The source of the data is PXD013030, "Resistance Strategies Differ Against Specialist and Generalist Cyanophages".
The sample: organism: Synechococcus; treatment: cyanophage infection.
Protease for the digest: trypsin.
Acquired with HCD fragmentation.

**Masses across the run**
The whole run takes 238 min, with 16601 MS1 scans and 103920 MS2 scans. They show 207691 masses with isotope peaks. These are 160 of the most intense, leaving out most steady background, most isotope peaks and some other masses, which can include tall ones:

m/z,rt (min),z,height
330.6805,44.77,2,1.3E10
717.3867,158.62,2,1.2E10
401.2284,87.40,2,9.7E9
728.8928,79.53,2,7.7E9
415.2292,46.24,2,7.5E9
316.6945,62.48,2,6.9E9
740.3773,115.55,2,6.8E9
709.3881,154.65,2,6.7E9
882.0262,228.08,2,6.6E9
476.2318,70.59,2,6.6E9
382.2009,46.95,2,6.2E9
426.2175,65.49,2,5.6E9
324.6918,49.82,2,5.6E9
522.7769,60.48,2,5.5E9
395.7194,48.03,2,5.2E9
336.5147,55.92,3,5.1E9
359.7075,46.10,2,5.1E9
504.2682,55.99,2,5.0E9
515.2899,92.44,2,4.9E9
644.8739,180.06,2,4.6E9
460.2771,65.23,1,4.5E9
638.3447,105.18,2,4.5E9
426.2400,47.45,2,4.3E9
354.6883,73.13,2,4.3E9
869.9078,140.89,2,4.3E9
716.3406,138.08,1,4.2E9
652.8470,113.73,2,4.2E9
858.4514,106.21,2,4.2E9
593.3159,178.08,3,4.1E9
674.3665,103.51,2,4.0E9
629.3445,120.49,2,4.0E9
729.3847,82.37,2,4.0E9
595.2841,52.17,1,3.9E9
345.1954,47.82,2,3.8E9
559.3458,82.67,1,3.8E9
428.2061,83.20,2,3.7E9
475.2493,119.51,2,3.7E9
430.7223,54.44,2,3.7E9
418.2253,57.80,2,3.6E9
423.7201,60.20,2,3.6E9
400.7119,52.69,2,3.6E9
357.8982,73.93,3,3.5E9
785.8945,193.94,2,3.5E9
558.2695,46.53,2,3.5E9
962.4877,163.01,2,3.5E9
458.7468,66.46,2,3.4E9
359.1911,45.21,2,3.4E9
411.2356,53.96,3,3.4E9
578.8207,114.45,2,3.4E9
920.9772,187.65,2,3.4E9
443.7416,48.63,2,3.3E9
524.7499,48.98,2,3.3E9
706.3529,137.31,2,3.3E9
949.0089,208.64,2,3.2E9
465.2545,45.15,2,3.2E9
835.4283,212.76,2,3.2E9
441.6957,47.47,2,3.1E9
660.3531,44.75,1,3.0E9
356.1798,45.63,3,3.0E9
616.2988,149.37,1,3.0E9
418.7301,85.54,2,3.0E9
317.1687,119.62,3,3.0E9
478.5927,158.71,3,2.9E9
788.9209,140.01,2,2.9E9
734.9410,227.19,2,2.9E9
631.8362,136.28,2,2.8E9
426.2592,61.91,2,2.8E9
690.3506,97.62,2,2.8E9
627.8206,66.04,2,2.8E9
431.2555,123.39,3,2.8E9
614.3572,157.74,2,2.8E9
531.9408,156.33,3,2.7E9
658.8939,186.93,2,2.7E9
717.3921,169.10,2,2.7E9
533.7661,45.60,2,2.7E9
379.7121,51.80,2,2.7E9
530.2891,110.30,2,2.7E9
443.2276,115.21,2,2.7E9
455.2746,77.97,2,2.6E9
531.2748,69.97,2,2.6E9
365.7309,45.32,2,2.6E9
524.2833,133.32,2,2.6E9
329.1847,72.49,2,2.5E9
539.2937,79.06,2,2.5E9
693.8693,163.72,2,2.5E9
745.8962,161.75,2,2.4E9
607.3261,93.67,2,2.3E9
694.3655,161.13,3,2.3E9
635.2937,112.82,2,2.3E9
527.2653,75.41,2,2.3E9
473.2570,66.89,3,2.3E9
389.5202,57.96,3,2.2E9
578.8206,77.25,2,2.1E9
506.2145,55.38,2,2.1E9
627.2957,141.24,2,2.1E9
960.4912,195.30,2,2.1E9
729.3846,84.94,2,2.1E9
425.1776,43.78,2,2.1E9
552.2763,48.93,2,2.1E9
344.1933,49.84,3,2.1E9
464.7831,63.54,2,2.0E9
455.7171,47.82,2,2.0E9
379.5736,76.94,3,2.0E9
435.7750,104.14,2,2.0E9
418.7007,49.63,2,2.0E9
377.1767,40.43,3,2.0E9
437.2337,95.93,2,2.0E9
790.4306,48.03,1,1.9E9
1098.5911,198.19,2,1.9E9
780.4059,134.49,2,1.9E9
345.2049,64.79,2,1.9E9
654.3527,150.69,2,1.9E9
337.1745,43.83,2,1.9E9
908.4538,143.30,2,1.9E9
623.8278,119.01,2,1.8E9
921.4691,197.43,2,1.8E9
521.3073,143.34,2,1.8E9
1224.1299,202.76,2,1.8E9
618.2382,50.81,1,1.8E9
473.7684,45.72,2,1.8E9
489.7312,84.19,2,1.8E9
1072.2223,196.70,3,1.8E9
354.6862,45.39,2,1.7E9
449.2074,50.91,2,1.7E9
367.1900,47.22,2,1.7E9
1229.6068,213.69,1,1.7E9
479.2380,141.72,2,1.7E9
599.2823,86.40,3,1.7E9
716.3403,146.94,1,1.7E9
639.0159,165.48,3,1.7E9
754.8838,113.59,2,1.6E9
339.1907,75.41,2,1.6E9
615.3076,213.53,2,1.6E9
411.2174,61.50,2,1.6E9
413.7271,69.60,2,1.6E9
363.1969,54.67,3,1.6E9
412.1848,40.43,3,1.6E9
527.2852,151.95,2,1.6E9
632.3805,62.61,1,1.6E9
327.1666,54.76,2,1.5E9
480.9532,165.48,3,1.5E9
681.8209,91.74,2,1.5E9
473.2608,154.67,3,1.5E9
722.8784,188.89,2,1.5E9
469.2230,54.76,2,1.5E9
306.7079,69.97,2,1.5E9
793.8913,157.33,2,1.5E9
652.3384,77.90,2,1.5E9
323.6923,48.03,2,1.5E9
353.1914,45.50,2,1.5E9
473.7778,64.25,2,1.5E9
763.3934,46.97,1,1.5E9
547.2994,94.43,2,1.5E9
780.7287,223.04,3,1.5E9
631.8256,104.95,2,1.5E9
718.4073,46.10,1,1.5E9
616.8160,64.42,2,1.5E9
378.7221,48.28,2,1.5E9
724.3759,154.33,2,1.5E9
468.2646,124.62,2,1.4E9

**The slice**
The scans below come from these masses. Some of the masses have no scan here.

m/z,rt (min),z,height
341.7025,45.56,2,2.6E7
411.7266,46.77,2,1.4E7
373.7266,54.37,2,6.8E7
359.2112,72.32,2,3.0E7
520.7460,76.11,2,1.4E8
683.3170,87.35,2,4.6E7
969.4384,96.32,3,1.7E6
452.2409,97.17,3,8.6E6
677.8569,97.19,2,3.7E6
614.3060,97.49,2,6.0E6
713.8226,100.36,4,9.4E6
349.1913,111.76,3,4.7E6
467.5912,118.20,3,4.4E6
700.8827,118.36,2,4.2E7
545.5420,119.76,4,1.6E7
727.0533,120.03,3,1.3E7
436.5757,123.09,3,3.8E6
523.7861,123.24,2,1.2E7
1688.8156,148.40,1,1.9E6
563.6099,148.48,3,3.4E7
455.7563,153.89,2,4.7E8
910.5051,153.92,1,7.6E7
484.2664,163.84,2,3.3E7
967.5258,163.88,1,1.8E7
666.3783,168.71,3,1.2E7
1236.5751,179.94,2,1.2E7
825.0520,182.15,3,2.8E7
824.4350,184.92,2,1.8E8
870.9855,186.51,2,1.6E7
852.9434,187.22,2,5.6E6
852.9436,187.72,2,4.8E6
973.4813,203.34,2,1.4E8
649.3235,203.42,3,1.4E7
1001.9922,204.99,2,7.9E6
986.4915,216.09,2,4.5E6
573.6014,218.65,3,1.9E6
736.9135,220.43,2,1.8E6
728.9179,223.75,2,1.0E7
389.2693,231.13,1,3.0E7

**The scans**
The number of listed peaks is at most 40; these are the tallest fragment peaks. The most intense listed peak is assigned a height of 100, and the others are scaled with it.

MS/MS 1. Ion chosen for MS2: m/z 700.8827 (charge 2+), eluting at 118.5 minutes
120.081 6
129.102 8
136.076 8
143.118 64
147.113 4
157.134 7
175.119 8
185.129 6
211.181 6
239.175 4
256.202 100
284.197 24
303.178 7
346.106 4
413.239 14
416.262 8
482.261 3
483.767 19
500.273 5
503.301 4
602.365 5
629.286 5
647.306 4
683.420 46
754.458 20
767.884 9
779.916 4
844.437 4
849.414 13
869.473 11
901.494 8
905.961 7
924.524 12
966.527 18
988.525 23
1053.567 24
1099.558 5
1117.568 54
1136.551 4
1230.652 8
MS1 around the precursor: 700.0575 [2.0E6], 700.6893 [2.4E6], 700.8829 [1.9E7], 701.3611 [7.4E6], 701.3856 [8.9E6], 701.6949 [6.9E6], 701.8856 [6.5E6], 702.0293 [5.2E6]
Candidate sequences:
1) (cam)-LIESM(ox)APGIIQR (high)
Peaks accounted for: y1+ at 175.119; y2+ at 303.178; y3+ at 416.262; y6+ at 683.420; y7+ at 754.458; y8+ at 901.494; y9+ at 988.525; y10+ at 1117.568; y11+ at 1230.652; b2+ at 284.197; b3+ at 413.239; b4+ at 500.273; b5+ at 647.306; y9-CH4SO+ at 924.524; y10-CH4SO+ at 1053.567; y10-H2O+ at 1099.558; b4-H2O+ at 482.261; a1+ at 143.118; a2+ at 256.202

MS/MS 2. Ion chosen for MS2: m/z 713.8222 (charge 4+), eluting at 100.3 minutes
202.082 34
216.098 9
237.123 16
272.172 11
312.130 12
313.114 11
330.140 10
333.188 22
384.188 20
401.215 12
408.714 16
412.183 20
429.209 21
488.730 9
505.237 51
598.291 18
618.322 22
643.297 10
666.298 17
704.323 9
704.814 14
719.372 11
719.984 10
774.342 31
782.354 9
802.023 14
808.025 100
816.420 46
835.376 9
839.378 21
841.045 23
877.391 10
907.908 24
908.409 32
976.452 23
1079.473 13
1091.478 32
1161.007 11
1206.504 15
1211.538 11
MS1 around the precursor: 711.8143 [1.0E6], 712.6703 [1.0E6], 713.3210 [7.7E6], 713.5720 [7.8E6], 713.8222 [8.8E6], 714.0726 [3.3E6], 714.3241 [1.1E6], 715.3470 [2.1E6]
Candidate sequences:
1) GASNVTYDDIHNTGKAN(deam)DC(cam)PTIGDSAR isolated at M+2 (high)
Peaks accounted for: y3+ at 333.188; y5+ at 505.237; y6+ at 618.322; y7+ at 719.372; y8+ at 816.420; y8++ at 408.714; y9+ at 976.452; y9++ at 488.730; y10+ at 1091.478; y11+ at 1206.504; y15++ at 782.354; y16++ at 839.378; y17++ at 907.908; y18+++ at 643.297; y20++ at 1079.473; y20+++ at 719.984; y21++ at 1161.007; y21+++ at 774.342; y22++ at 1211.538; y22+++ at 808.025; y23+++ at 841.045; b3+ at 216.098; b4+ at 330.140; b5+ at 429.209; b4-H2O+ at 312.130; b4-NH3+ at 313.114; b5-NH3+ at 412.183; a5+ at 401.215; int SN at 202.082; y17++ isotope at 908.409

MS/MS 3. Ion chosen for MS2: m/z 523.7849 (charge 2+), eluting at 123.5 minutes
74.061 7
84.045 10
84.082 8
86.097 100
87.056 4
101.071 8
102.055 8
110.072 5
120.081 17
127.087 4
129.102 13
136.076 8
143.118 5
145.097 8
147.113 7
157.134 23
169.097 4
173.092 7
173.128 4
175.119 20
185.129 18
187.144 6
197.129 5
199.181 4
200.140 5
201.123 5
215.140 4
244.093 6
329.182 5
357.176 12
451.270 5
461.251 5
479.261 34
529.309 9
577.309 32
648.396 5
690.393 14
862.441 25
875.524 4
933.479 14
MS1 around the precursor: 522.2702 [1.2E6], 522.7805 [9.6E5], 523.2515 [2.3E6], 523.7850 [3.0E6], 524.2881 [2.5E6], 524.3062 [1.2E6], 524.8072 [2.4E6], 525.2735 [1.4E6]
Candidate sequences:
1) IAGDLPASFR (very high)
Peaks accounted for: y1+ at 175.119; y5+ at 577.309; y6+ at 690.393; y8+ at 862.441; y9+ at 933.479; b2+ at 185.129; b4+ at 357.176; a2+ at 157.134; a4+ at 329.182; int PA at 169.097; int AGD at 244.093; imm(L/I) at 86.097; imm(F) at 120.081

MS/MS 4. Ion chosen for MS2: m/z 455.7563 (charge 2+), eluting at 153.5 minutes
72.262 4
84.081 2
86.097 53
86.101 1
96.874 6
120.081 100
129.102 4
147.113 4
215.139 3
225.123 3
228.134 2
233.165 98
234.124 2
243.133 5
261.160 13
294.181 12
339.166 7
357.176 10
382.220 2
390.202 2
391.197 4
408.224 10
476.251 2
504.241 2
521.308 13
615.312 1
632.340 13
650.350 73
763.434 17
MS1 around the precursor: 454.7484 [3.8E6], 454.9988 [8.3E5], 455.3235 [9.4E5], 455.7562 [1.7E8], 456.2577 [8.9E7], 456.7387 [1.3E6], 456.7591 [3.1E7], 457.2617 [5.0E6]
Candidate sequences:
1) FIELNFK (very high)
Peaks accounted for: y1+ at 147.113; y2+ at 294.181; y3+ at 408.224; y4+ at 521.308; y5+ at 650.350; y6+ at 763.434; y6++ at 382.220; b2+ at 261.160; b3+ at 390.202; y1-H2O+ at 129.102; y3-NH3+ at 391.197; y5-H2O+ at 632.340; a2+ at 233.165; int IE-CO at 215.139; int IE-H2O at 225.123; int LN at 228.134; int IE at 243.133; int ELN-H2O at 339.166; int ELN at 357.176; imm(K-NH3) at 84.081; imm(L/I) at 86.097; imm(F) at 120.081

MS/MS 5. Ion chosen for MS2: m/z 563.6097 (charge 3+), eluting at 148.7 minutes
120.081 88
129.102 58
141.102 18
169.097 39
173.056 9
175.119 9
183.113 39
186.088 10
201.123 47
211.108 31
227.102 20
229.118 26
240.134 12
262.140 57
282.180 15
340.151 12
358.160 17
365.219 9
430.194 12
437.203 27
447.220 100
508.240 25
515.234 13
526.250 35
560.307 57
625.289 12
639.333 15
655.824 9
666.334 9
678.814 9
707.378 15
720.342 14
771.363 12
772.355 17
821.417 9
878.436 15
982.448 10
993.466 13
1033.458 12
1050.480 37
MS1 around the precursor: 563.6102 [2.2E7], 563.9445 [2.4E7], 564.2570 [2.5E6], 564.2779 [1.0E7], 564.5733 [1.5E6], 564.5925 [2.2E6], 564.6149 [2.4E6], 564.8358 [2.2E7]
Candidate sequences:
1) EVEPALGN(deam)GNFLGQKD (very high)
Peaks accounted for: y2+ at 262.140; y4+ at 447.220; y5+ at 560.307; y6+ at 707.378; y7+ at 821.417; y8+ at 878.436; y9+ at 993.466; y10+ at 1050.480; y13++ at 666.334; b2+ at 229.118; b3+ at 358.160; b5+ at 526.250; b6+ at 639.333; b10+ at 982.448; y4-NH3+ at 430.194; y10-NH3+ at 1033.458; b2-H2O+ at 211.108; b3-H2O+ at 340.151; b4-H2O+ at 437.203; b5-H2O+ at 508.240; a2+ at 201.123; int PA-CO at 141.102; int PA at 169.097; int GN(deam) at 173.056; int GQ at 186.088; int EP at 227.102; int PAL at 282.180; imm(F) at 120.081

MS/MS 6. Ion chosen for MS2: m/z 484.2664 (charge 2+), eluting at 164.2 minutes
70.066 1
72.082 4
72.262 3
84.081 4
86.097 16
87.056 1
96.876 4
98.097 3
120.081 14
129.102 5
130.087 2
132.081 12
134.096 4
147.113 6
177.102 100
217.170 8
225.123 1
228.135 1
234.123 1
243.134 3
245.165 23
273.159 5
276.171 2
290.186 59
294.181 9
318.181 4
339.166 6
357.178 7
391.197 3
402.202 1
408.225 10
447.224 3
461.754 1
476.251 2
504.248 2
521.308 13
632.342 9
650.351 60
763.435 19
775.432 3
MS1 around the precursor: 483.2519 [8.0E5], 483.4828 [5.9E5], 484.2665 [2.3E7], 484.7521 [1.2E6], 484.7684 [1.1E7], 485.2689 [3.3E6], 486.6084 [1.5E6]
Compared with scan 4, the neutral mass is about 57.02 Da heavier. Shared peaks include that scan's y1+, y2+, y3+, y4+, y5+ and y6+. Moved by the same mass: scan 4's b2+ to 318.181, b3+ to 447.224.
Candidate sequences:
1) (cam)-FIELNFK (high)
Peaks accounted for: y1+ at 147.113; y2+ at 294.181; y3+ at 408.225; y4+ at 521.308; y5+ at 650.351; y6+ at 763.435; b2+ at 318.181; b3+ at 447.224; y1-H2O+ at 129.102; y1-NH3+ at 130.087; y2-H2O+ at 276.171; y3-NH3+ at 391.197; y5-H2O+ at 632.342; a1+ at 177.102; a2+ at 290.186; int IE-H2O at 225.123; int LN at 228.135; int IE at 243.134; int ELN-H2O at 339.166; int ELN at 357.178; int ELNF at 504.248; imm(K-NH3) at 84.081; imm(L/I) at 86.097; imm(N) at 87.056; imm(F) at 120.081

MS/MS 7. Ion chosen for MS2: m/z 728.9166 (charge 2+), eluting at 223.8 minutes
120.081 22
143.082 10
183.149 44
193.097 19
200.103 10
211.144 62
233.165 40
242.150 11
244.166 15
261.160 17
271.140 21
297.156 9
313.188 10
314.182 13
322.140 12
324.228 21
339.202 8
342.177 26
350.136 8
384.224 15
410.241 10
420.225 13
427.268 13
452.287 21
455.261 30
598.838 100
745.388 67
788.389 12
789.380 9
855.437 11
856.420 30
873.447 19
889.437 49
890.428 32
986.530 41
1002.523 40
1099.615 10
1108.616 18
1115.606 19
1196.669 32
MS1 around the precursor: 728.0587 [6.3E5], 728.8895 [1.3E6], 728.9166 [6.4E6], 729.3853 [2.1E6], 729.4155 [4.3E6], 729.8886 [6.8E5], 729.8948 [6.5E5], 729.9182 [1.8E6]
Candidate sequences:
1) LFPLIQPLDWSK (very high)
Peaks accounted for: y3+ at 420.225; y6+ at 745.388; y7+ at 873.447; y8+ at 986.530; y9+ at 1099.615; y10+ at 1196.669; y10++ at 598.838; b2+ at 261.160; y7-H2O+ at 855.437; y7-NH3+ at 856.420; a2+ at 233.165; int PL-CO at 183.149; int PL at 211.144; int IQ at 242.150; int PLI at 324.228; int IQP at 339.202; int PLIQ at 452.287; imm(F) at 120.081
Another precursor seems to contribute: AAAGALITNTNSQPK [z=2] - b2+ at 143.082; y2+ at 244.166; b4+ at 271.140; b5+ at 342.177; b6+ at 455.261; y7+ at 788.389; y8+ at 889.437; y9+ at 1002.523; y10+ at 1115.606

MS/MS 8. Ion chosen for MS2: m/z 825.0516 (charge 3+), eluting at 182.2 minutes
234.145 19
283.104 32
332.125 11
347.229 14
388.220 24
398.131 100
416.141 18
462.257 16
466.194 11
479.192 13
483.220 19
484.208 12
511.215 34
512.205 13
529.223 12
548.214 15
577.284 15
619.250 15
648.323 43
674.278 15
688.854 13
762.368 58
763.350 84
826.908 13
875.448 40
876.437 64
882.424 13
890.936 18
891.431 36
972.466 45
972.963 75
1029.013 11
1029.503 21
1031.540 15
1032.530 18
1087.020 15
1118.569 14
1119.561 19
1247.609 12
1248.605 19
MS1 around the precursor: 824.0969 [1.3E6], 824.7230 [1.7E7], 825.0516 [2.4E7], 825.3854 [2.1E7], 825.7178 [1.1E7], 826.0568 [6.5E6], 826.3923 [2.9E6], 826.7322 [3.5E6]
Candidate sequences:
1) EGNDLYEEFKESGVIN(deam)ADDLSK (high)
Peaks accounted for: y2+ at 234.145; y3+ at 347.229; y4+ at 462.257; y5+ at 577.284; y6+ at 648.323; y7+ at 763.350; y8+ at 876.437; y10+ at 1032.530; y11+ at 1119.561; y12+ at 1248.605; y13++ at 688.854; y15++ at 826.908; y16++ at 891.431; y17++ at 972.963; y18++ at 1029.503; y19++ at 1087.020; b4+ at 416.141; b5+ at 529.223; y16-H2O++ at 882.424; b3-H2O+ at 283.104; b4-H2O+ at 398.131; b5-H2O+ at 511.215; b5-NH3+ at 512.205; b6-H2O+ at 674.278

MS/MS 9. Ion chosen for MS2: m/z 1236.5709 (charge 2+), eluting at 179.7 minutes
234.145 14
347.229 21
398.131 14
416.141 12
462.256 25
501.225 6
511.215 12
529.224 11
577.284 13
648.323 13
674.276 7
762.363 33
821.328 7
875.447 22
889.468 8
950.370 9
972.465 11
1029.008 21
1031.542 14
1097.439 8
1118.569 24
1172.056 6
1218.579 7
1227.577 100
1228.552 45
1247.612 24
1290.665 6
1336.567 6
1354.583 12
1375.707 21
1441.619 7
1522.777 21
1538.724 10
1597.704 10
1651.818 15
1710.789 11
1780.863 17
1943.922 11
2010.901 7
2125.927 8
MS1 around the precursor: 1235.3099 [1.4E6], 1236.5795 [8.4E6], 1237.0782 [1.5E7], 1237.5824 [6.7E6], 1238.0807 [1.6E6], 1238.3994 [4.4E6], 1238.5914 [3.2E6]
Compared with scan 8, the neutral mass is about 1.01 Da lighter. The peaks in common include that scan's b4+, b5+, y2+, y3+, y4+, y5+ and y6+. Shifted by that mass, divided by the ion's charge: that scan's y8+ to 875.447, y10+ to 1031.542, y11+ to 1118.569, y12+ to 1247.612, y17++ to 972.465.
Candidate sequences:
1) EGNDLYEEFKESGVINADDLSK (very high)
Peaks accounted for: y2+ at 234.145; y3+ at 347.229; y4+ at 462.256; y5+ at 577.284; y6+ at 648.323; y7+ at 762.363; y8+ at 875.447; y10+ at 1031.542; y11+ at 1118.569; y12+ at 1247.612; y13+ at 1375.707; y14+ at 1522.777; y15+ at 1651.818; y16+ at 1780.863; y17+ at 1943.922; y17++ at 972.465; y18++ at 1029.008; y21++ at 1172.056; b4+ at 416.141; b5+ at 529.224; b7+ at 821.328; b8+ at 950.370; b9+ at 1097.439; b11+ at 1354.583; b12+ at 1441.619; b14+ at 1597.704; b15+ at 1710.789; b18+ at 2010.901; b19+ at 2125.927; b4-H2O+ at 398.131; b5-H2O+ at 511.215; b6-H2O+ at 674.276; b11-H2O+ at 1336.567; precursor-H2O++ at 1227.577

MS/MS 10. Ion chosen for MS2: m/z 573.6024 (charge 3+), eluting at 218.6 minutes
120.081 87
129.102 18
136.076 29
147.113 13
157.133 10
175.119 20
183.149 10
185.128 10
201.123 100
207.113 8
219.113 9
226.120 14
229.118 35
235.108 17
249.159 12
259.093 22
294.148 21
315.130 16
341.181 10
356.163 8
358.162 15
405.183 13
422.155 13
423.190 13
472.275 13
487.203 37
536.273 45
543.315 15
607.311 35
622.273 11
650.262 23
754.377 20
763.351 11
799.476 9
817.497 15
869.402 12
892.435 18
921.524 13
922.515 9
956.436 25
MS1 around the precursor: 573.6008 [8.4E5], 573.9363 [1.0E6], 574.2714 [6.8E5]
Candidate sequences:
1) DIEEYISDFALEM(ox)K (very high)
Peaks accounted for: y1+ at 147.113; y2+ at 294.148; y3+ at 423.190; y4+ at 536.273; y5+ at 607.311; y6+ at 754.377; y7+ at 869.402; y8+ at 956.436; b2+ at 229.118; b3+ at 358.162; b4+ at 487.203; b5+ at 650.262; b6+ at 763.351; y1-H2O+ at 129.102; y3-H2O+ at 405.183; y4-CH4SO+ at 472.275; y5-CH4SO+ at 543.315; y8-CH4SO+ at 892.435; a2+ at 201.123; a5+ at 622.273; int AL-CO at 157.133; int AL at 185.128; int FA at 219.113; int EE at 259.093; int EEY at 422.155; imm(F) at 120.081; imm(Y) at 136.076

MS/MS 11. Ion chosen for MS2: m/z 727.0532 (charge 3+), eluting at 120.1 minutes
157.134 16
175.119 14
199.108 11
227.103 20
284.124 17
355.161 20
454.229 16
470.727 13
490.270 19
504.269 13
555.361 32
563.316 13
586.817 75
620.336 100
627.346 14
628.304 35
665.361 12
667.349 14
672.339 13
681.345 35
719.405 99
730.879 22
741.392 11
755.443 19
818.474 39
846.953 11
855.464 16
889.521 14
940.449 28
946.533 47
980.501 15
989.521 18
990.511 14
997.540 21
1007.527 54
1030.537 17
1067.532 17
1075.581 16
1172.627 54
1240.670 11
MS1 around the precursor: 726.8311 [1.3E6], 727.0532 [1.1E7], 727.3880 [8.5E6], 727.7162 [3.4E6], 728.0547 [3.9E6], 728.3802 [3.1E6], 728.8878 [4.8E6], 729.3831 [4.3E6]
Candidate sequences:
1) NANHKLDTLPEGAVVGTSSLR (very high)
Peaks accounted for: y1+ at 175.119; y5+ at 563.316; y6+ at 620.336; y7+ at 719.405; y8+ at 818.474; y10+ at 946.533; y11+ at 1075.581; y12+ at 1172.627; y12++ at 586.817; y18+++ at 627.346; y19++ at 997.540; y19+++ at 665.361; b9+ at 1007.527; b9++ at 504.269; b13++ at 681.345; b14++ at 730.879; b9-H2O+ at 989.521; b13-H2O++ at 672.339; int PE-CO at 199.108; int PE at 227.103; int PEG at 284.124; int PEGA at 355.161; int PEGAV at 454.229

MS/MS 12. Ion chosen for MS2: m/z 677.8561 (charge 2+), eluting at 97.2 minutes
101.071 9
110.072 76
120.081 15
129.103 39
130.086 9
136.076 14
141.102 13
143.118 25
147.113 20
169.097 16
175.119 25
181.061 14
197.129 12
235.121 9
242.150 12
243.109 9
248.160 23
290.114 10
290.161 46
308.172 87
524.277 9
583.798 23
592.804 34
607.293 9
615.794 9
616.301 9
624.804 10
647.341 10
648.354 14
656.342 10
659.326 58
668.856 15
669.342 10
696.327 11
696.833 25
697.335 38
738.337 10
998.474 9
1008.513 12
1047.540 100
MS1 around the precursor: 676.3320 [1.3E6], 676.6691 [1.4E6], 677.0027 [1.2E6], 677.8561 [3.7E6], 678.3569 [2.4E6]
Candidate sequences:
1) GIHPLVMETETK (very high)
Peaks accounted for: y1+ at 147.113; y2+ at 248.160; y5+ at 607.293; y6+ at 738.337; y9+ at 1047.540; y9++ at 524.277; y10++ at 592.804; b3+ at 308.172; y1-H2O+ at 129.103; y1-NH3+ at 130.086; y10-H2O++ at 583.798; b3-H2O+ at 290.161; a2+ at 143.118; precursor-H2O++ at 668.856; precursor-NH3++ at 669.342; int HP at 235.121; imm(H) at 110.072

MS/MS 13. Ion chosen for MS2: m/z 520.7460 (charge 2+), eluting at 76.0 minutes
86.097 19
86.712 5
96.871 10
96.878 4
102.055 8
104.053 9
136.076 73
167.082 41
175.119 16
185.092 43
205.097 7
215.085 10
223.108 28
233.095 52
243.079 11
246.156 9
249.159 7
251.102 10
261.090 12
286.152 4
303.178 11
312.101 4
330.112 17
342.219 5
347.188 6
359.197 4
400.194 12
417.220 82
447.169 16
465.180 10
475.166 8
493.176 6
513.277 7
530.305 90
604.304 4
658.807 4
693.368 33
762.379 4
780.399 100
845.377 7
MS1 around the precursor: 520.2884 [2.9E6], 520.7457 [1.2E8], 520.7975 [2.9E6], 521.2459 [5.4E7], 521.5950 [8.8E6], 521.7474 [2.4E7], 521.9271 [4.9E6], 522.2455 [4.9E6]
Candidate sequences:
1) EMSYINQR (very high)
Peaks accounted for: y1+ at 175.119; y2+ at 303.178; y3+ at 417.220; y4+ at 530.305; y5+ at 693.368; y5++ at 347.188; y6+ at 780.399; b2+ at 261.090; y2-NH3+ at 286.152; y3-NH3+ at 400.194; y4-NH3+ at 513.277; b2-H2O+ at 243.079; b3-H2O+ at 330.112; b4-H2O+ at 493.176; a1+ at 102.055; a2+ at 233.095; int SY-CO at 223.108; int SY at 251.102; imm(L/I) at 86.097; imm(M) at 104.053; imm(Y) at 136.076

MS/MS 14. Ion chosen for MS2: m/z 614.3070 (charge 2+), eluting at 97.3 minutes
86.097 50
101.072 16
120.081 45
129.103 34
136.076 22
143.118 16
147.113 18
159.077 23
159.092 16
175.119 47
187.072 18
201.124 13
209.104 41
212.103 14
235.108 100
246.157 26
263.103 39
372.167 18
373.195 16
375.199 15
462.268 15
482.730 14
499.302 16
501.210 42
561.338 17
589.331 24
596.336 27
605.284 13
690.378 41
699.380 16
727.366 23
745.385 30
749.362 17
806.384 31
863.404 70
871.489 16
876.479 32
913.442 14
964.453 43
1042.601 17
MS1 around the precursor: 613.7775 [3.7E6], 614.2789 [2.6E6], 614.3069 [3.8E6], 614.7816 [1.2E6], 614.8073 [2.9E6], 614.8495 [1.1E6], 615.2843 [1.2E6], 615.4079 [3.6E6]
Candidate sequences:
1) FGM(ox)SVEVSTVR (very high)
Peaks accounted for: y1+ at 175.119; y4+ at 462.268; y5+ at 561.338; y6+ at 690.378; y8+ at 876.479; imm(F) at 120.081
Another precursor seems to contribute: DFTGGC(cam)TIEAR [z=2] - y2+ at 246.157; b2+ at 263.103; y3+ at 375.199; y5+ at 589.331; y6+ at 749.362; y7+ at 806.384; y8+ at 863.404; y9+ at 964.453

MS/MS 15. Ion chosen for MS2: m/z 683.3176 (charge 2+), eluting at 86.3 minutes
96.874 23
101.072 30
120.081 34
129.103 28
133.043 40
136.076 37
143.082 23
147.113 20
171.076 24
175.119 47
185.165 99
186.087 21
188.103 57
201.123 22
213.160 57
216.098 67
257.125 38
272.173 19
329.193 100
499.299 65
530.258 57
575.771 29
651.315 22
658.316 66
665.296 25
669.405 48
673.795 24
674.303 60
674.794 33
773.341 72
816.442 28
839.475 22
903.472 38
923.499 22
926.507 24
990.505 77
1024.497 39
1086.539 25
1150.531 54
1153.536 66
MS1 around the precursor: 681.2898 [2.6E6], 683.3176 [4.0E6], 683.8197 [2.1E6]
Candidate sequences:
1) NTC(cam)SSM(ox)GLGIGPR (very high)
Peaks accounted for: y1+ at 175.119; y2+ at 272.173; y3+ at 329.193; y5+ at 499.299; y7+ at 669.405; y8+ at 816.442; y9+ at 903.472; y10+ at 990.505; y11+ at 1150.531; y11++ at 575.771; b2+ at 216.098; y9-CH4SO+ at 839.475; y10-CH4SO+ at 926.507; y11-CH4SO+ at 1086.539; a2+ at 188.103; precursor-CH4SO++ at 651.315; imm(C(cam)) at 133.043

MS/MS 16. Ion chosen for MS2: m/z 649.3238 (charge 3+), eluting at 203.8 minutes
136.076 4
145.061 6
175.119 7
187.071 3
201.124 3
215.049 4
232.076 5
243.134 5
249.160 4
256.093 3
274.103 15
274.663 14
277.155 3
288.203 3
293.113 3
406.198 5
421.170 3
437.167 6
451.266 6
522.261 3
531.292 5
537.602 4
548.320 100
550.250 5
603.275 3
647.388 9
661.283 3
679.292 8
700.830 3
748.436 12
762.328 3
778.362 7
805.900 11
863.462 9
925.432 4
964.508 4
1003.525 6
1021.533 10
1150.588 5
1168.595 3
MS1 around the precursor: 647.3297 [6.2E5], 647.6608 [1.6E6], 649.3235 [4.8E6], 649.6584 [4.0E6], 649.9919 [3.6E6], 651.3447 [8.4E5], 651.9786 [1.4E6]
Candidate sequences:
1) SGEYLEVFGTDTVPYLR (very high)
Peaks accounted for: y1+ at 175.119; y2+ at 288.203; y3+ at 451.266; y4+ at 548.320; y4++ at 274.663; y5+ at 647.388; y6+ at 748.436; y7+ at 863.462; y8+ at 964.508; y9+ at 1021.533; y10+ at 1168.595; b2+ at 145.061; b3+ at 274.103; b4+ at 437.167; b5+ at 550.250; b6+ at 679.292; b7+ at 778.362; b8+ at 925.432; y4-NH3+ at 531.292; y9-H2O+ at 1003.525; y10-H2O+ at 1150.588; b3-H2O+ at 256.093; b6-H2O+ at 661.283; int GE at 187.071; int TV at 201.124; int LE at 243.134; int YL-CO at 249.160; int YL at 277.155; int EY at 293.113; int EYL at 406.198; int FGTD at 421.170; imm(Y) at 136.076

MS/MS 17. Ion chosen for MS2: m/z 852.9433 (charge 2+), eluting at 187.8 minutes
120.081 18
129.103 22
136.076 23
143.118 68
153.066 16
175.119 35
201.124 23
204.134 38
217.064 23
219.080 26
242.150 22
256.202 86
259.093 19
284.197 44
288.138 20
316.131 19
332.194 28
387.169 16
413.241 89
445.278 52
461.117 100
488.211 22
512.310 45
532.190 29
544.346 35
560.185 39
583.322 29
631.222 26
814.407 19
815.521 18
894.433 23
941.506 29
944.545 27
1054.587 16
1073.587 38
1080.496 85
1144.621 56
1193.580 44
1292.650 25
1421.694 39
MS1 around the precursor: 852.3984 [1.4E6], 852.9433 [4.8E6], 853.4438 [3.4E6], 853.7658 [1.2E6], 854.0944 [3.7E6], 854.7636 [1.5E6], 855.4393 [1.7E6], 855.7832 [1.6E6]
Candidate sequences:
1) (cam)-LLEVLGESDIQEFR (very low)
Peaks accounted for: y1+ at 175.119; y7+ at 894.433; y9+ at 1080.496; y10+ at 1193.580; y11+ at 1292.650; y12+ at 1421.694; b2+ at 284.197; b3+ at 413.241; b4+ at 512.310; a1+ at 143.118; a2+ at 256.202; int IQ at 242.150; imm(F) at 120.081

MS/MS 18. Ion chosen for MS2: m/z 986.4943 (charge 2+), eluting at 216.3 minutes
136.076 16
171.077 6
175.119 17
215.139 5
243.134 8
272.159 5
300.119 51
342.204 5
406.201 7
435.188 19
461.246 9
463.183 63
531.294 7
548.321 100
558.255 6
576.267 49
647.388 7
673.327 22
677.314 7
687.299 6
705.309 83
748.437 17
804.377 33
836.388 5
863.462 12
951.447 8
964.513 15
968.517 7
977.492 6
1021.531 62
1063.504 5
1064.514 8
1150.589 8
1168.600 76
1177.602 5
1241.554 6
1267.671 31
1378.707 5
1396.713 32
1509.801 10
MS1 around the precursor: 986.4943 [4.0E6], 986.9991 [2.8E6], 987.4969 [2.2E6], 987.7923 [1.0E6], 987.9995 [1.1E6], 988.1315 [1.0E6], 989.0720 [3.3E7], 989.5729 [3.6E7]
Against scan 16, the neutral mass is about 26.02 Da heavier. Recurring here: that scan's y1+, y4+, y5+, y6+, y7+, y8+, y9+ and y10+. Moved by the same mass: scan 16's b3+ to 300.119, b4+ to 463.183, b5+ to 576.267, b6+ to 705.309, b7+ to 804.377.
Candidate sequences:
1) (+26)-SGEYLEVFGTDTVPYLR (high)
Peaks accounted for: y1+ at 175.119; y4+ at 548.321; y5+ at 647.388; y6+ at 748.437; y7+ at 863.462; y8+ at 964.513; y9+ at 1021.531; y10+ at 1168.600; y11+ at 1267.671; y12+ at 1396.713; y13+ at 1509.801; b2+ at 171.077; b3+ at 300.119; b4+ at 463.183; b5+ at 576.267; b6+ at 705.309; b7+ at 804.377; b8+ at 951.447; y4-NH3+ at 531.294; y10-H2O+ at 1150.589; y12-H2O+ at 1378.707; b5-H2O+ at 558.255; b6-H2O+ at 687.299; a4+ at 435.188; a6+ at 677.314; precursor-H2O++ at 977.492; int LE-CO at 215.139; int LE at 243.134; int LEV at 342.204; imm(Y) at 136.076

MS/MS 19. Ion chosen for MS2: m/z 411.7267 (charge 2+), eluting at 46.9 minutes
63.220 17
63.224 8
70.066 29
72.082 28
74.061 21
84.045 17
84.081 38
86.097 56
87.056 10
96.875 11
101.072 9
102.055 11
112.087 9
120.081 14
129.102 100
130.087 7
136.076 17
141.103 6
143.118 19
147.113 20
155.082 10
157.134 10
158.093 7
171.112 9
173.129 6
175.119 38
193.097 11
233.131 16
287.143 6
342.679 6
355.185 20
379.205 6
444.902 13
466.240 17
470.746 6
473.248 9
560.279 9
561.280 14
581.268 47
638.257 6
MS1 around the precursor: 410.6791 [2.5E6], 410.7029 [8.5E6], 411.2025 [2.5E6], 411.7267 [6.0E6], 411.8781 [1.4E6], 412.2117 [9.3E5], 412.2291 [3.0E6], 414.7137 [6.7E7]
Candidate sequences:
1) LKDAGYR (very high)
Peaks accounted for: y1+ at 175.119; y4+ at 466.240; y5+ at 581.268; y6++ at 355.185; y1-NH3+ at 158.093; imm(K-NH3) at 84.081; imm(L/I) at 86.097; imm(R-NH3) at 112.087; imm(Y) at 136.076

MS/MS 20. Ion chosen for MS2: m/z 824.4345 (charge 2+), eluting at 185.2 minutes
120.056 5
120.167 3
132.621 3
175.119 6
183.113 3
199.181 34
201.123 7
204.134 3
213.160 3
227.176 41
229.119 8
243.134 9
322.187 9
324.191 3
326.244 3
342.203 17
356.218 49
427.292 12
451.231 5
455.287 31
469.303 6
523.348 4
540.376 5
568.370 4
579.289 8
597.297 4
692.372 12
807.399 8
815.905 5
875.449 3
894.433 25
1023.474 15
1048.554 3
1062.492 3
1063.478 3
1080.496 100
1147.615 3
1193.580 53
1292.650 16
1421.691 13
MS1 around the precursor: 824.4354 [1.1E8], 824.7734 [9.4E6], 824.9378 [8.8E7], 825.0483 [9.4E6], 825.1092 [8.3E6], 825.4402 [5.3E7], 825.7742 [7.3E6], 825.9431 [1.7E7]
Candidate sequences:
1) LLEVLGESDIQEFR (very high)
Peaks accounted for: y1+ at 175.119; y2+ at 322.187; y3+ at 451.231; y4+ at 579.289; y5+ at 692.372; y6+ at 807.399; y7+ at 894.433; y8+ at 1023.474; y9+ at 1080.496; y10+ at 1193.580; y10++ at 597.297; y11+ at 1292.650; y12+ at 1421.691; b2+ at 227.176; b3+ at 356.218; b4+ at 455.287; b5+ at 568.370; y9-H2O+ at 1062.492; y9-NH3+ at 1063.478; a2+ at 199.181; a4+ at 427.292; a5+ at 540.376; int EV-CO at 201.123; int VL at 213.160; int EV at 229.119; int LE at 243.134; int LEV-H2O at 324.191; int LEV at 342.203

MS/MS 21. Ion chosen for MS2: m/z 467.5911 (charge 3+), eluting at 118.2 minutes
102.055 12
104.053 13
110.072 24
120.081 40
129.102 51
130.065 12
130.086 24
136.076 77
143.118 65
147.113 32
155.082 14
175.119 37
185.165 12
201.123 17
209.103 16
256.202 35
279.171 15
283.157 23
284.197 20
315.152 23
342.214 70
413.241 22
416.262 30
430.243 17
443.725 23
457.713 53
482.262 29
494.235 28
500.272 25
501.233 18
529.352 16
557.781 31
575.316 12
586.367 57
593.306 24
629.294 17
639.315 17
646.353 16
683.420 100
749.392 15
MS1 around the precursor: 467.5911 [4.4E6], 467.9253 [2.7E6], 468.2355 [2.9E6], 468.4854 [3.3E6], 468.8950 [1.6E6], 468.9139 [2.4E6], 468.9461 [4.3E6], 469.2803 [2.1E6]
The same neutral mass as scan 1, at another charge and at about the same time. Shared peaks include that scan's b2+, b3+, b4+, y1+, y3+ and y6+.
Candidate sequences:
1) (cam)-LIESM(ox)APGIIQR (moderate)
Peaks accounted for: y1+ at 175.119; y3+ at 416.262; y5+ at 586.367; y6+ at 683.420; y6++ at 342.214; b2+ at 284.197; b3+ at 413.241; b4+ at 500.272; b4-H2O+ at 482.262; b5-H2O+ at 629.294; a1+ at 143.118; a2+ at 256.202; int PG at 155.082; imm(E) at 102.055; imm(M) at 104.053

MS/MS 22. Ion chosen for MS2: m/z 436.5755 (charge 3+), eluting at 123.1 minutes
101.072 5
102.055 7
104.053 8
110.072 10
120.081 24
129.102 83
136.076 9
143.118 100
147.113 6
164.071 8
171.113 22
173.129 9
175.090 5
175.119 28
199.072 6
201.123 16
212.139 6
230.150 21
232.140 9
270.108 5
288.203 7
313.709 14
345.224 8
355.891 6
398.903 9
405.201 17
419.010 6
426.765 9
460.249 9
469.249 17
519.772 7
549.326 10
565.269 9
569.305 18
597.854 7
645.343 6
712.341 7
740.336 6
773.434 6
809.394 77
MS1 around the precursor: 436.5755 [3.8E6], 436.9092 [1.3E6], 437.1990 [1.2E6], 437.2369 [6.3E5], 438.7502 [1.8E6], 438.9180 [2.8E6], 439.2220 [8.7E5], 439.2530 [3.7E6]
Candidate sequences:
1) GIVTKPFGFEGR (very high)
Peaks accounted for: y1+ at 175.119; y2+ at 232.140; y5+ at 565.269; y6+ at 712.341; y7+ at 809.394; y7++ at 405.201; y8++ at 469.249; y9++ at 519.772; y10++ at 569.305; b2+ at 171.113; a2+ at 143.118; int VT-CO at 173.129; int VT at 201.123; int TK-H2O at 212.139; int TK at 230.150; imm(E) at 102.055; imm(F) at 120.081

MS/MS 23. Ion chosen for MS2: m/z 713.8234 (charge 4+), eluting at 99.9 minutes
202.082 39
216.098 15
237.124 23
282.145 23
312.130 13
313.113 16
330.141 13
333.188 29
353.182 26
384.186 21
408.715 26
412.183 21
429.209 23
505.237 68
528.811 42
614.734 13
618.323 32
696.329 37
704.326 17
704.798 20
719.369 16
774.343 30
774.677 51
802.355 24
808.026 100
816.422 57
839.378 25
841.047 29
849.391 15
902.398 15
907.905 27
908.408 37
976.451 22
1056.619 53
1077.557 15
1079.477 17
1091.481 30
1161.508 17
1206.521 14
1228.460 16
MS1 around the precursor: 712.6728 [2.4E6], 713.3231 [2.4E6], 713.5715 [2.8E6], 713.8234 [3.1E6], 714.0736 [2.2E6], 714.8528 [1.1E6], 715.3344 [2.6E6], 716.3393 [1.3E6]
Candidate sequences:
1) GASNVTYDDIHNTGKAN(deam)DC(cam)PTIGDSAR isolated at M+2 (low)
2) GASNVTYDDIHN(deam)TGKANDC(cam)PTIGDSAR isolated at M+2 (very low)
Peaks accounted for (first sequence): y3+ at 333.188; y5+ at 505.237; y6+ at 618.323; y7+ at 719.369; y8+ at 816.422; y8++ at 408.715; y9+ at 976.451; y10+ at 1091.481; y16++ at 839.378; y17++ at 907.905; y20++ at 1079.477; y21+++ at 774.343; y22+++ at 808.026; y23+++ at 841.047; b3+ at 216.098; b4+ at 330.141; b5+ at 429.209; b4-H2O+ at 312.130; b4-NH3+ at 313.113; b5-NH3+ at 412.183; int SN at 202.082; y21+++ isotope at 774.677; y17++ isotope at 908.408

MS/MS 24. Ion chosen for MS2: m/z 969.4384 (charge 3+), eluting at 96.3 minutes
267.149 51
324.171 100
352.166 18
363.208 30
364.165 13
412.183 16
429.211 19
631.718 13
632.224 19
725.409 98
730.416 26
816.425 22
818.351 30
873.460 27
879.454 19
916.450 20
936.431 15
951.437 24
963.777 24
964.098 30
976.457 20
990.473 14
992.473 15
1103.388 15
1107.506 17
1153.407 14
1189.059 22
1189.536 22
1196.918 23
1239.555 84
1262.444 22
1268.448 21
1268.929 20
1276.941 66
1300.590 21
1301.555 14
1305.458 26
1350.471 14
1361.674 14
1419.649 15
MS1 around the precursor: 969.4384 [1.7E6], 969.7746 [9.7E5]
Candidate sequences:
1) GASNVTYDDIH(cam)NTGKANDC(cam)PTIGDSAR (very low)
2) GASNVTYDDIHNTGK(cam)ANDC(cam)PTIGDSAR (very low)
3) GASNVTYDDIHNTGKAND(cam)C(cam)PTIGDSAR (very low)
Peaks accounted for (first sequence): y8+ at 816.425; y9+ at 976.457; y18++ at 992.473; y20++ at 1107.506; y22++ at 1239.555; b5+ at 429.211; b5-NH3+ at 412.183

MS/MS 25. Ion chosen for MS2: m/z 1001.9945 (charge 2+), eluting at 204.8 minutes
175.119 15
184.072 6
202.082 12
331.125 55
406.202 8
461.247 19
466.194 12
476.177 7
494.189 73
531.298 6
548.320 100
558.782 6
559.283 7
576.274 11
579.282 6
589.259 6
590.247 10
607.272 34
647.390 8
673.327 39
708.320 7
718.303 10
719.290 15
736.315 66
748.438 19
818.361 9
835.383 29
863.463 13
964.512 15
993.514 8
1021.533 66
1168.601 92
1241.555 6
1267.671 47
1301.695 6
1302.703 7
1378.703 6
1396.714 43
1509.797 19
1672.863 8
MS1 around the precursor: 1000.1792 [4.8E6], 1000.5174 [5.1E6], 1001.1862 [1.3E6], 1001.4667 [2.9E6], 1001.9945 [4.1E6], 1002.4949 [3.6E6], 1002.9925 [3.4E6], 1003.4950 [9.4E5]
Against scan 16, this peptide measures about 57.02 Da heavier. Shared peaks include scan 16's y1+, y4+, y5+, y6+, y7+, y8+, y9+ and y10+. Moved by the same mass: scan 16's b2+ to 202.082, b3+ to 331.125, b4+ to 494.189, b5+ to 607.272, b6+ to 736.315.
Candidate sequences:
1) (cam)-SGEYLEVFGTDTVPYLR (low)
Peaks accounted for: y1+ at 175.119; y4+ at 548.320; y5+ at 647.390; y6+ at 748.438; y7+ at 863.463; y8+ at 964.512; y9+ at 1021.533; y10+ at 1168.601; y11+ at 1267.671; y12+ at 1396.714; y13+ at 1509.797; y14+ at 1672.863; b2+ at 202.082; b3+ at 331.125; b4+ at 494.189; b5+ at 607.272; b6+ at 736.315; b7+ at 835.383; y4-NH3+ at 531.298; y12-H2O+ at 1378.703; b2-H2O+ at 184.072; b4-H2O+ at 476.177; b5-H2O+ at 589.259; b6-H2O+ at 718.303; a4+ at 466.194; a5+ at 579.282; a6+ at 708.320

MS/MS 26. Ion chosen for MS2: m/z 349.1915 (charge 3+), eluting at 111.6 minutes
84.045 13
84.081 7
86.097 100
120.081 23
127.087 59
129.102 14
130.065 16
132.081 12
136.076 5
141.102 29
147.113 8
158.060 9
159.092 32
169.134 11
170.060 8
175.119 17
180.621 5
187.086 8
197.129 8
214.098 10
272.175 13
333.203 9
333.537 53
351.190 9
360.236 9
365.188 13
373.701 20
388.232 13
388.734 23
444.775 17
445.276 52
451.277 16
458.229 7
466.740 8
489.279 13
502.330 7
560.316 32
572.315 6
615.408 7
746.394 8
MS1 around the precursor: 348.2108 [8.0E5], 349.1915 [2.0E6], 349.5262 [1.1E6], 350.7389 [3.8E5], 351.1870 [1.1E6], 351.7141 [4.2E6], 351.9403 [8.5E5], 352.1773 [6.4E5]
Candidate sequences:
1) LWWAEGKR (very high)
Peaks accounted for: y1+ at 175.119; y3+ at 360.236; y3++ at 180.621; y4+ at 489.279; y5+ at 560.316; y6+ at 746.394; y6++ at 373.701; y7++ at 466.740; y6-NH3++ at 365.188; y7-NH3++ at 458.229; a2+ at 272.175; imm(E-H2O) at 84.045; imm(K-NH3) at 84.081; imm(L/I) at 86.097; imm(W) at 159.092

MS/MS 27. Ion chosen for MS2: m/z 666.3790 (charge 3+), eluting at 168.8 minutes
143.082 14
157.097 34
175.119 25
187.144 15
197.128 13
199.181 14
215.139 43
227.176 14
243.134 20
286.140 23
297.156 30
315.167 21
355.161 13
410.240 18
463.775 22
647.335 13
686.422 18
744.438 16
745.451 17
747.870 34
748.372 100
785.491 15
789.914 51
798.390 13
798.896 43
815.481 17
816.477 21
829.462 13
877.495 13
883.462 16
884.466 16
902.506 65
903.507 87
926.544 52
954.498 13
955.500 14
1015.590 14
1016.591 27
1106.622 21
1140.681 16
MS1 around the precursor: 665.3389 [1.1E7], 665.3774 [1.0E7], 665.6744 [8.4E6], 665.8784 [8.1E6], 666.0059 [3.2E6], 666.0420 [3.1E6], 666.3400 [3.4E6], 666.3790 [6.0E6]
Candidate sequences:
1) LEDGTLAGVTLPQLEGVKR isolated at M+1 (low)
Peaks accounted for: y1+ at 175.119; y8+ at 926.544; y8++ at 463.775; y10+ at 1140.681; y17++ at 877.495; b2+ at 243.134; b18-H2O++ at 902.506; a2+ at 215.139; int EGV at 286.140

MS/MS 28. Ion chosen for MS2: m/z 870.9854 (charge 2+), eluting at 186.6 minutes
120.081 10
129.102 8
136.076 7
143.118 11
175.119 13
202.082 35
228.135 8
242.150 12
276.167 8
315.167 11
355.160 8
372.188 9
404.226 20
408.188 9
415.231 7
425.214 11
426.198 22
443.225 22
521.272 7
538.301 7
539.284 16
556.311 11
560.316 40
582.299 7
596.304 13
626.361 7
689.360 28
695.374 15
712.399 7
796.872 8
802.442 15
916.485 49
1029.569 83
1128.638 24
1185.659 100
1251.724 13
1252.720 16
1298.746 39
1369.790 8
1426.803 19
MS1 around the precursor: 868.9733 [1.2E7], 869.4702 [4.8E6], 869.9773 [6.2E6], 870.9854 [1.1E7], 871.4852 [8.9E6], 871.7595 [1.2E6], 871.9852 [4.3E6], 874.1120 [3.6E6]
Candidate sequences:
1) SNLGALGVLNLEGVQTR (very high)
Peaks accounted for: y1+ at 175.119; y2+ at 276.167; y3+ at 404.226; y5+ at 560.316; y6+ at 689.360; y7+ at 802.442; y8+ at 916.485; y9+ at 1029.569; y10+ at 1128.638; y11+ at 1185.659; y12+ at 1298.746; y13+ at 1369.790; y14+ at 1426.803; b2+ at 202.082; b3+ at 315.167; b4+ at 372.188; b5+ at 443.225; b6+ at 556.311; b8+ at 712.399; b4-NH3+ at 355.160; b5-H2O+ at 425.214; b5-NH3+ at 426.198; b6-H2O+ at 538.301; b6-NH3+ at 539.284; b7-NH3+ at 596.304; b8-NH3+ at 695.374; a5+ at 415.231; int NL at 228.135; int LGA at 242.150

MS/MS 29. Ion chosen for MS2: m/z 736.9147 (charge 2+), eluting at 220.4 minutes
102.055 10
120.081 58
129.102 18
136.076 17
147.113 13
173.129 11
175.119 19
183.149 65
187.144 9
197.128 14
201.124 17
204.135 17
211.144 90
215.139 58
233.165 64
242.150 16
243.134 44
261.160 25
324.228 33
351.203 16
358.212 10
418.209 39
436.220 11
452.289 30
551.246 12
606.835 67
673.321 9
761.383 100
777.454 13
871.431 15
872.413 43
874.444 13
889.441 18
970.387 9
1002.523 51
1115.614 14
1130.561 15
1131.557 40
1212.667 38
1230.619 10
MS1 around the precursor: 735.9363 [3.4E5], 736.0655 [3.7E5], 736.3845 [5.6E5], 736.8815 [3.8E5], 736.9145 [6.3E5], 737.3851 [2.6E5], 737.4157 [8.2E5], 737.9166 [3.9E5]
Relative to scan 7, this peptide measures about 16.00 Da heavier. Shared peaks include scan 7's b2+. Moved by the same mass: that scan's y3+ to 436.220, y6+ to 761.383, y7+ to 889.441, y8+ to 1002.523, y9+ to 1115.614.
Candidate sequences:
1) LFPLIQPLDW(ox)SK (moderate)
Peaks accounted for: y1+ at 147.113; y3+ at 436.220; y4+ at 551.246; y6+ at 761.383; y7+ at 889.441; y8+ at 1002.523; y9+ at 1115.614; y10+ at 1212.667; y10++ at 606.835; b2+ at 261.160; b3+ at 358.212; y1-H2O+ at 129.102; y3-H2O+ at 418.209; y7-H2O+ at 871.431; y7-NH3+ at 872.413; a2+ at 233.165; int PL-CO at 183.149; int PL at 211.144; int IQ at 242.150; int PLI at 324.228; int PLIQ at 452.289; imm(F) at 120.081

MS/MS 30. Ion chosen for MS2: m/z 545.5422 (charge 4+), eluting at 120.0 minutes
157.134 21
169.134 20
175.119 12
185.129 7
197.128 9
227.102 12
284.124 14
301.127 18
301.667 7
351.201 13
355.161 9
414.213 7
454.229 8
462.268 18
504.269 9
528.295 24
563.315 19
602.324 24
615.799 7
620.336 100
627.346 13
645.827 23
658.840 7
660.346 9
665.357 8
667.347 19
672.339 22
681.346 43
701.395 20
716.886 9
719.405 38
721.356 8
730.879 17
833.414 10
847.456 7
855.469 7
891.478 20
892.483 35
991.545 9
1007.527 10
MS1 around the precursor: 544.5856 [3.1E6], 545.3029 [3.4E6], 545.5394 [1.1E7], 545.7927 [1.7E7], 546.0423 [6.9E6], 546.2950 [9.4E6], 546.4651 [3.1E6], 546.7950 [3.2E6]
The same neutral mass as scan 11, in a different charge state and at about the same time. Shared peaks include that scan's b13++, b14++, y1+, y5+, y6+, y7+, y18+++ and y19+++.
Candidate sequences:
1) NANHKLDTLPEGAVVGTSSLR (very high)
Peaks accounted for: y1+ at 175.119; y4+ at 462.268; y5+ at 563.315; y6+ at 620.336; y7+ at 719.405; y18+++ at 627.346; y19+++ at 665.357; b9+ at 1007.527; b9++ at 504.269; b12++ at 645.827; b13++ at 681.346; b14++ at 730.879; y6-H2O+ at 602.324; y6-H2O++ at 301.667; y7-H2O+ at 701.395; y7-H2O++ at 351.201; b13-H2O++ at 672.339; int PE at 227.102; int PEG at 284.124; int PEGA at 355.161; int PEGAV at 454.229

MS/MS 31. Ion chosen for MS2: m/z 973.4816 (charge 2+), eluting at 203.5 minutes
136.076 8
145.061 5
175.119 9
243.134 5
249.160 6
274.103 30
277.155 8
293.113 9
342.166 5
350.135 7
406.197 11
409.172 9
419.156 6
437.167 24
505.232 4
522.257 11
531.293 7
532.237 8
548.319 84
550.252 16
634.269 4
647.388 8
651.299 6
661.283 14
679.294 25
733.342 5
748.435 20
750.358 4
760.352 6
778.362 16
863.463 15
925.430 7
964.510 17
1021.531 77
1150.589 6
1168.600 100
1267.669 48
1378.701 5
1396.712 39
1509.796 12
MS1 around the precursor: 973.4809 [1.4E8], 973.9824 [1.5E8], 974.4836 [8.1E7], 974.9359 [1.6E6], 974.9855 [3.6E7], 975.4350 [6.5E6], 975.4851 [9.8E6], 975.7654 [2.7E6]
The same neutral mass as scan 16, in a different charge state and at about the same time. Shared peaks include that scan's y1+, y4+, y5+, y6+, y7+, y8+, y9+ and y10+.
Candidate sequences:
1) SGEYLEVFGTDTVPYLR (very high)
Peaks accounted for: y1+ at 175.119; y4+ at 548.319; y5+ at 647.388; y6+ at 748.435; y7+ at 863.463; y8+ at 964.510; y9+ at 1021.531; y10+ at 1168.600; y11+ at 1267.669; y12+ at 1396.712; y13+ at 1509.796; b2+ at 145.061; b3+ at 274.103; b4+ at 437.167; b5+ at 550.252; b6+ at 679.294; b7+ at 778.362; b8+ at 925.430; y4-NH3+ at 531.293; y10-H2O+ at 1150.589; y12-H2O+ at 1378.701; b4-H2O+ at 419.156; b5-H2O+ at 532.237; b6-H2O+ at 661.283; b7-H2O+ at 760.352; a4+ at 409.172; a5+ at 522.257; a6+ at 651.299; int LE at 243.134; int YL-CO at 249.160; int YL at 277.155; int EY at 293.113; int GEY at 350.135; int EYL at 406.197; imm(Y) at 136.076

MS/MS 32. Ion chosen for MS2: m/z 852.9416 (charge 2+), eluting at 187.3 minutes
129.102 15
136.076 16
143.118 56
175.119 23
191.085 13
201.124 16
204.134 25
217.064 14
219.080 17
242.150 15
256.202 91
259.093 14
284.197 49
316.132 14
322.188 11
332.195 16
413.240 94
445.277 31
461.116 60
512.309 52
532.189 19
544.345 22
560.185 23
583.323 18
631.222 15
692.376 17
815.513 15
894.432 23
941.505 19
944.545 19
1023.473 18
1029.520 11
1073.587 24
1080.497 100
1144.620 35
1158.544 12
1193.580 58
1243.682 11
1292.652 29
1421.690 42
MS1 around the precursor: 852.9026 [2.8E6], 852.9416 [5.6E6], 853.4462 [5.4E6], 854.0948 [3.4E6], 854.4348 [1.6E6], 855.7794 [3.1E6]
Compared with scan 20, this peptide measures about 57.01 Da heavier. Recurring here: that scan's y2+, y5+, y7+, y8+, y9+, y10+, y11+ and y12+. Moved by the same mass: scan 20's b2+ to 284.197, b3+ to 413.240, b4+ to 512.309.
Candidate sequences:
1) (cam)-LLEVLGESDIQEFR (moderate)
Peaks accounted for: y1+ at 175.119; y2+ at 322.188; y5+ at 692.376; y7+ at 894.432; y8+ at 1023.473; y9+ at 1080.497; y10+ at 1193.580; y11+ at 1292.652; y12+ at 1421.690; b2+ at 284.197; b3+ at 413.240; b4+ at 512.309; a1+ at 143.118; a2+ at 256.202; int IQ at 242.150

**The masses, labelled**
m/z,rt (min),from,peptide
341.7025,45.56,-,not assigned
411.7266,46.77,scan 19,LKDAGYR
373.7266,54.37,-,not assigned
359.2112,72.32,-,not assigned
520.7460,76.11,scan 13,EMSYINQR
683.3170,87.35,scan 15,NTC(cam)SSM(ox)GLGIGPR
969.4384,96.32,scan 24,GASNVTYDDIH(cam)NTGKANDC(cam)PTIGDSAR (only a guess)
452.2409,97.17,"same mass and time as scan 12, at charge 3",GIHPLVMETETK
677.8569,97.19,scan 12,GIHPLVMETETK
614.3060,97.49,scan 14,FGM(ox)SVEVSTVR
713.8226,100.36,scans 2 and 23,GASNVTYDDIHNTGKAN(deam)DC(cam)PTIGDSAR isolated at M+2
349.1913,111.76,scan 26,LWWAEGKR
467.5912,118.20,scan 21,(cam)-LIESM(ox)APGIIQR (uncertain)
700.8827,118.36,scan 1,(cam)-LIESM(ox)APGIIQR
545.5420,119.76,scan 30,NANHKLDTLPEGAVVGTSSLR
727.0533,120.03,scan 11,NANHKLDTLPEGAVVGTSSLR
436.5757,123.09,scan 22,GIVTKPFGFEGR
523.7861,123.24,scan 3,IAGDLPASFR
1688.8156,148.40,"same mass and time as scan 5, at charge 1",EVEPALGN(deam)GNFLGQKD
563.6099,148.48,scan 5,EVEPALGN(deam)GNFLGQKD
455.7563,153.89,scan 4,FIELNFK
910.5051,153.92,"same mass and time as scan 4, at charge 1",FIELNFK
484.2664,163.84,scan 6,(cam)-FIELNFK
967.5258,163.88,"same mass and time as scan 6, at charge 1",(cam)-FIELNFK
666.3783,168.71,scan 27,LEDGTLAGVTLPQLEGVKR isolated at M+1 (uncertain)
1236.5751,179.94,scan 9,EGNDLYEEFKESGVINADDLSK
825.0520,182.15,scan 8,EGNDLYEEFKESGVIN(deam)ADDLSK
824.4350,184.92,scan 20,LLEVLGESDIQEFR
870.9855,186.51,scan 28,SNLGALGVLNLEGVQTR
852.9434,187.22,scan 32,(cam)-LLEVLGESDIQEFR (uncertain)
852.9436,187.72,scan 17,(cam)-LLEVLGESDIQEFR (only a guess)
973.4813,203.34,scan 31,SGEYLEVFGTDTVPYLR
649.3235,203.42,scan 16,SGEYLEVFGTDTVPYLR
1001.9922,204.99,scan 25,(cam)-SGEYLEVFGTDTVPYLR (uncertain)
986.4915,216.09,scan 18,(+26)-SGEYLEVFGTDTVPYLR
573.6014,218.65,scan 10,DIEEYISDFALEM(ox)K
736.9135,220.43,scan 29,LFPLIQPLDW(ox)SK (uncertain)
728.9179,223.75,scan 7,LFPLIQPLDWSK
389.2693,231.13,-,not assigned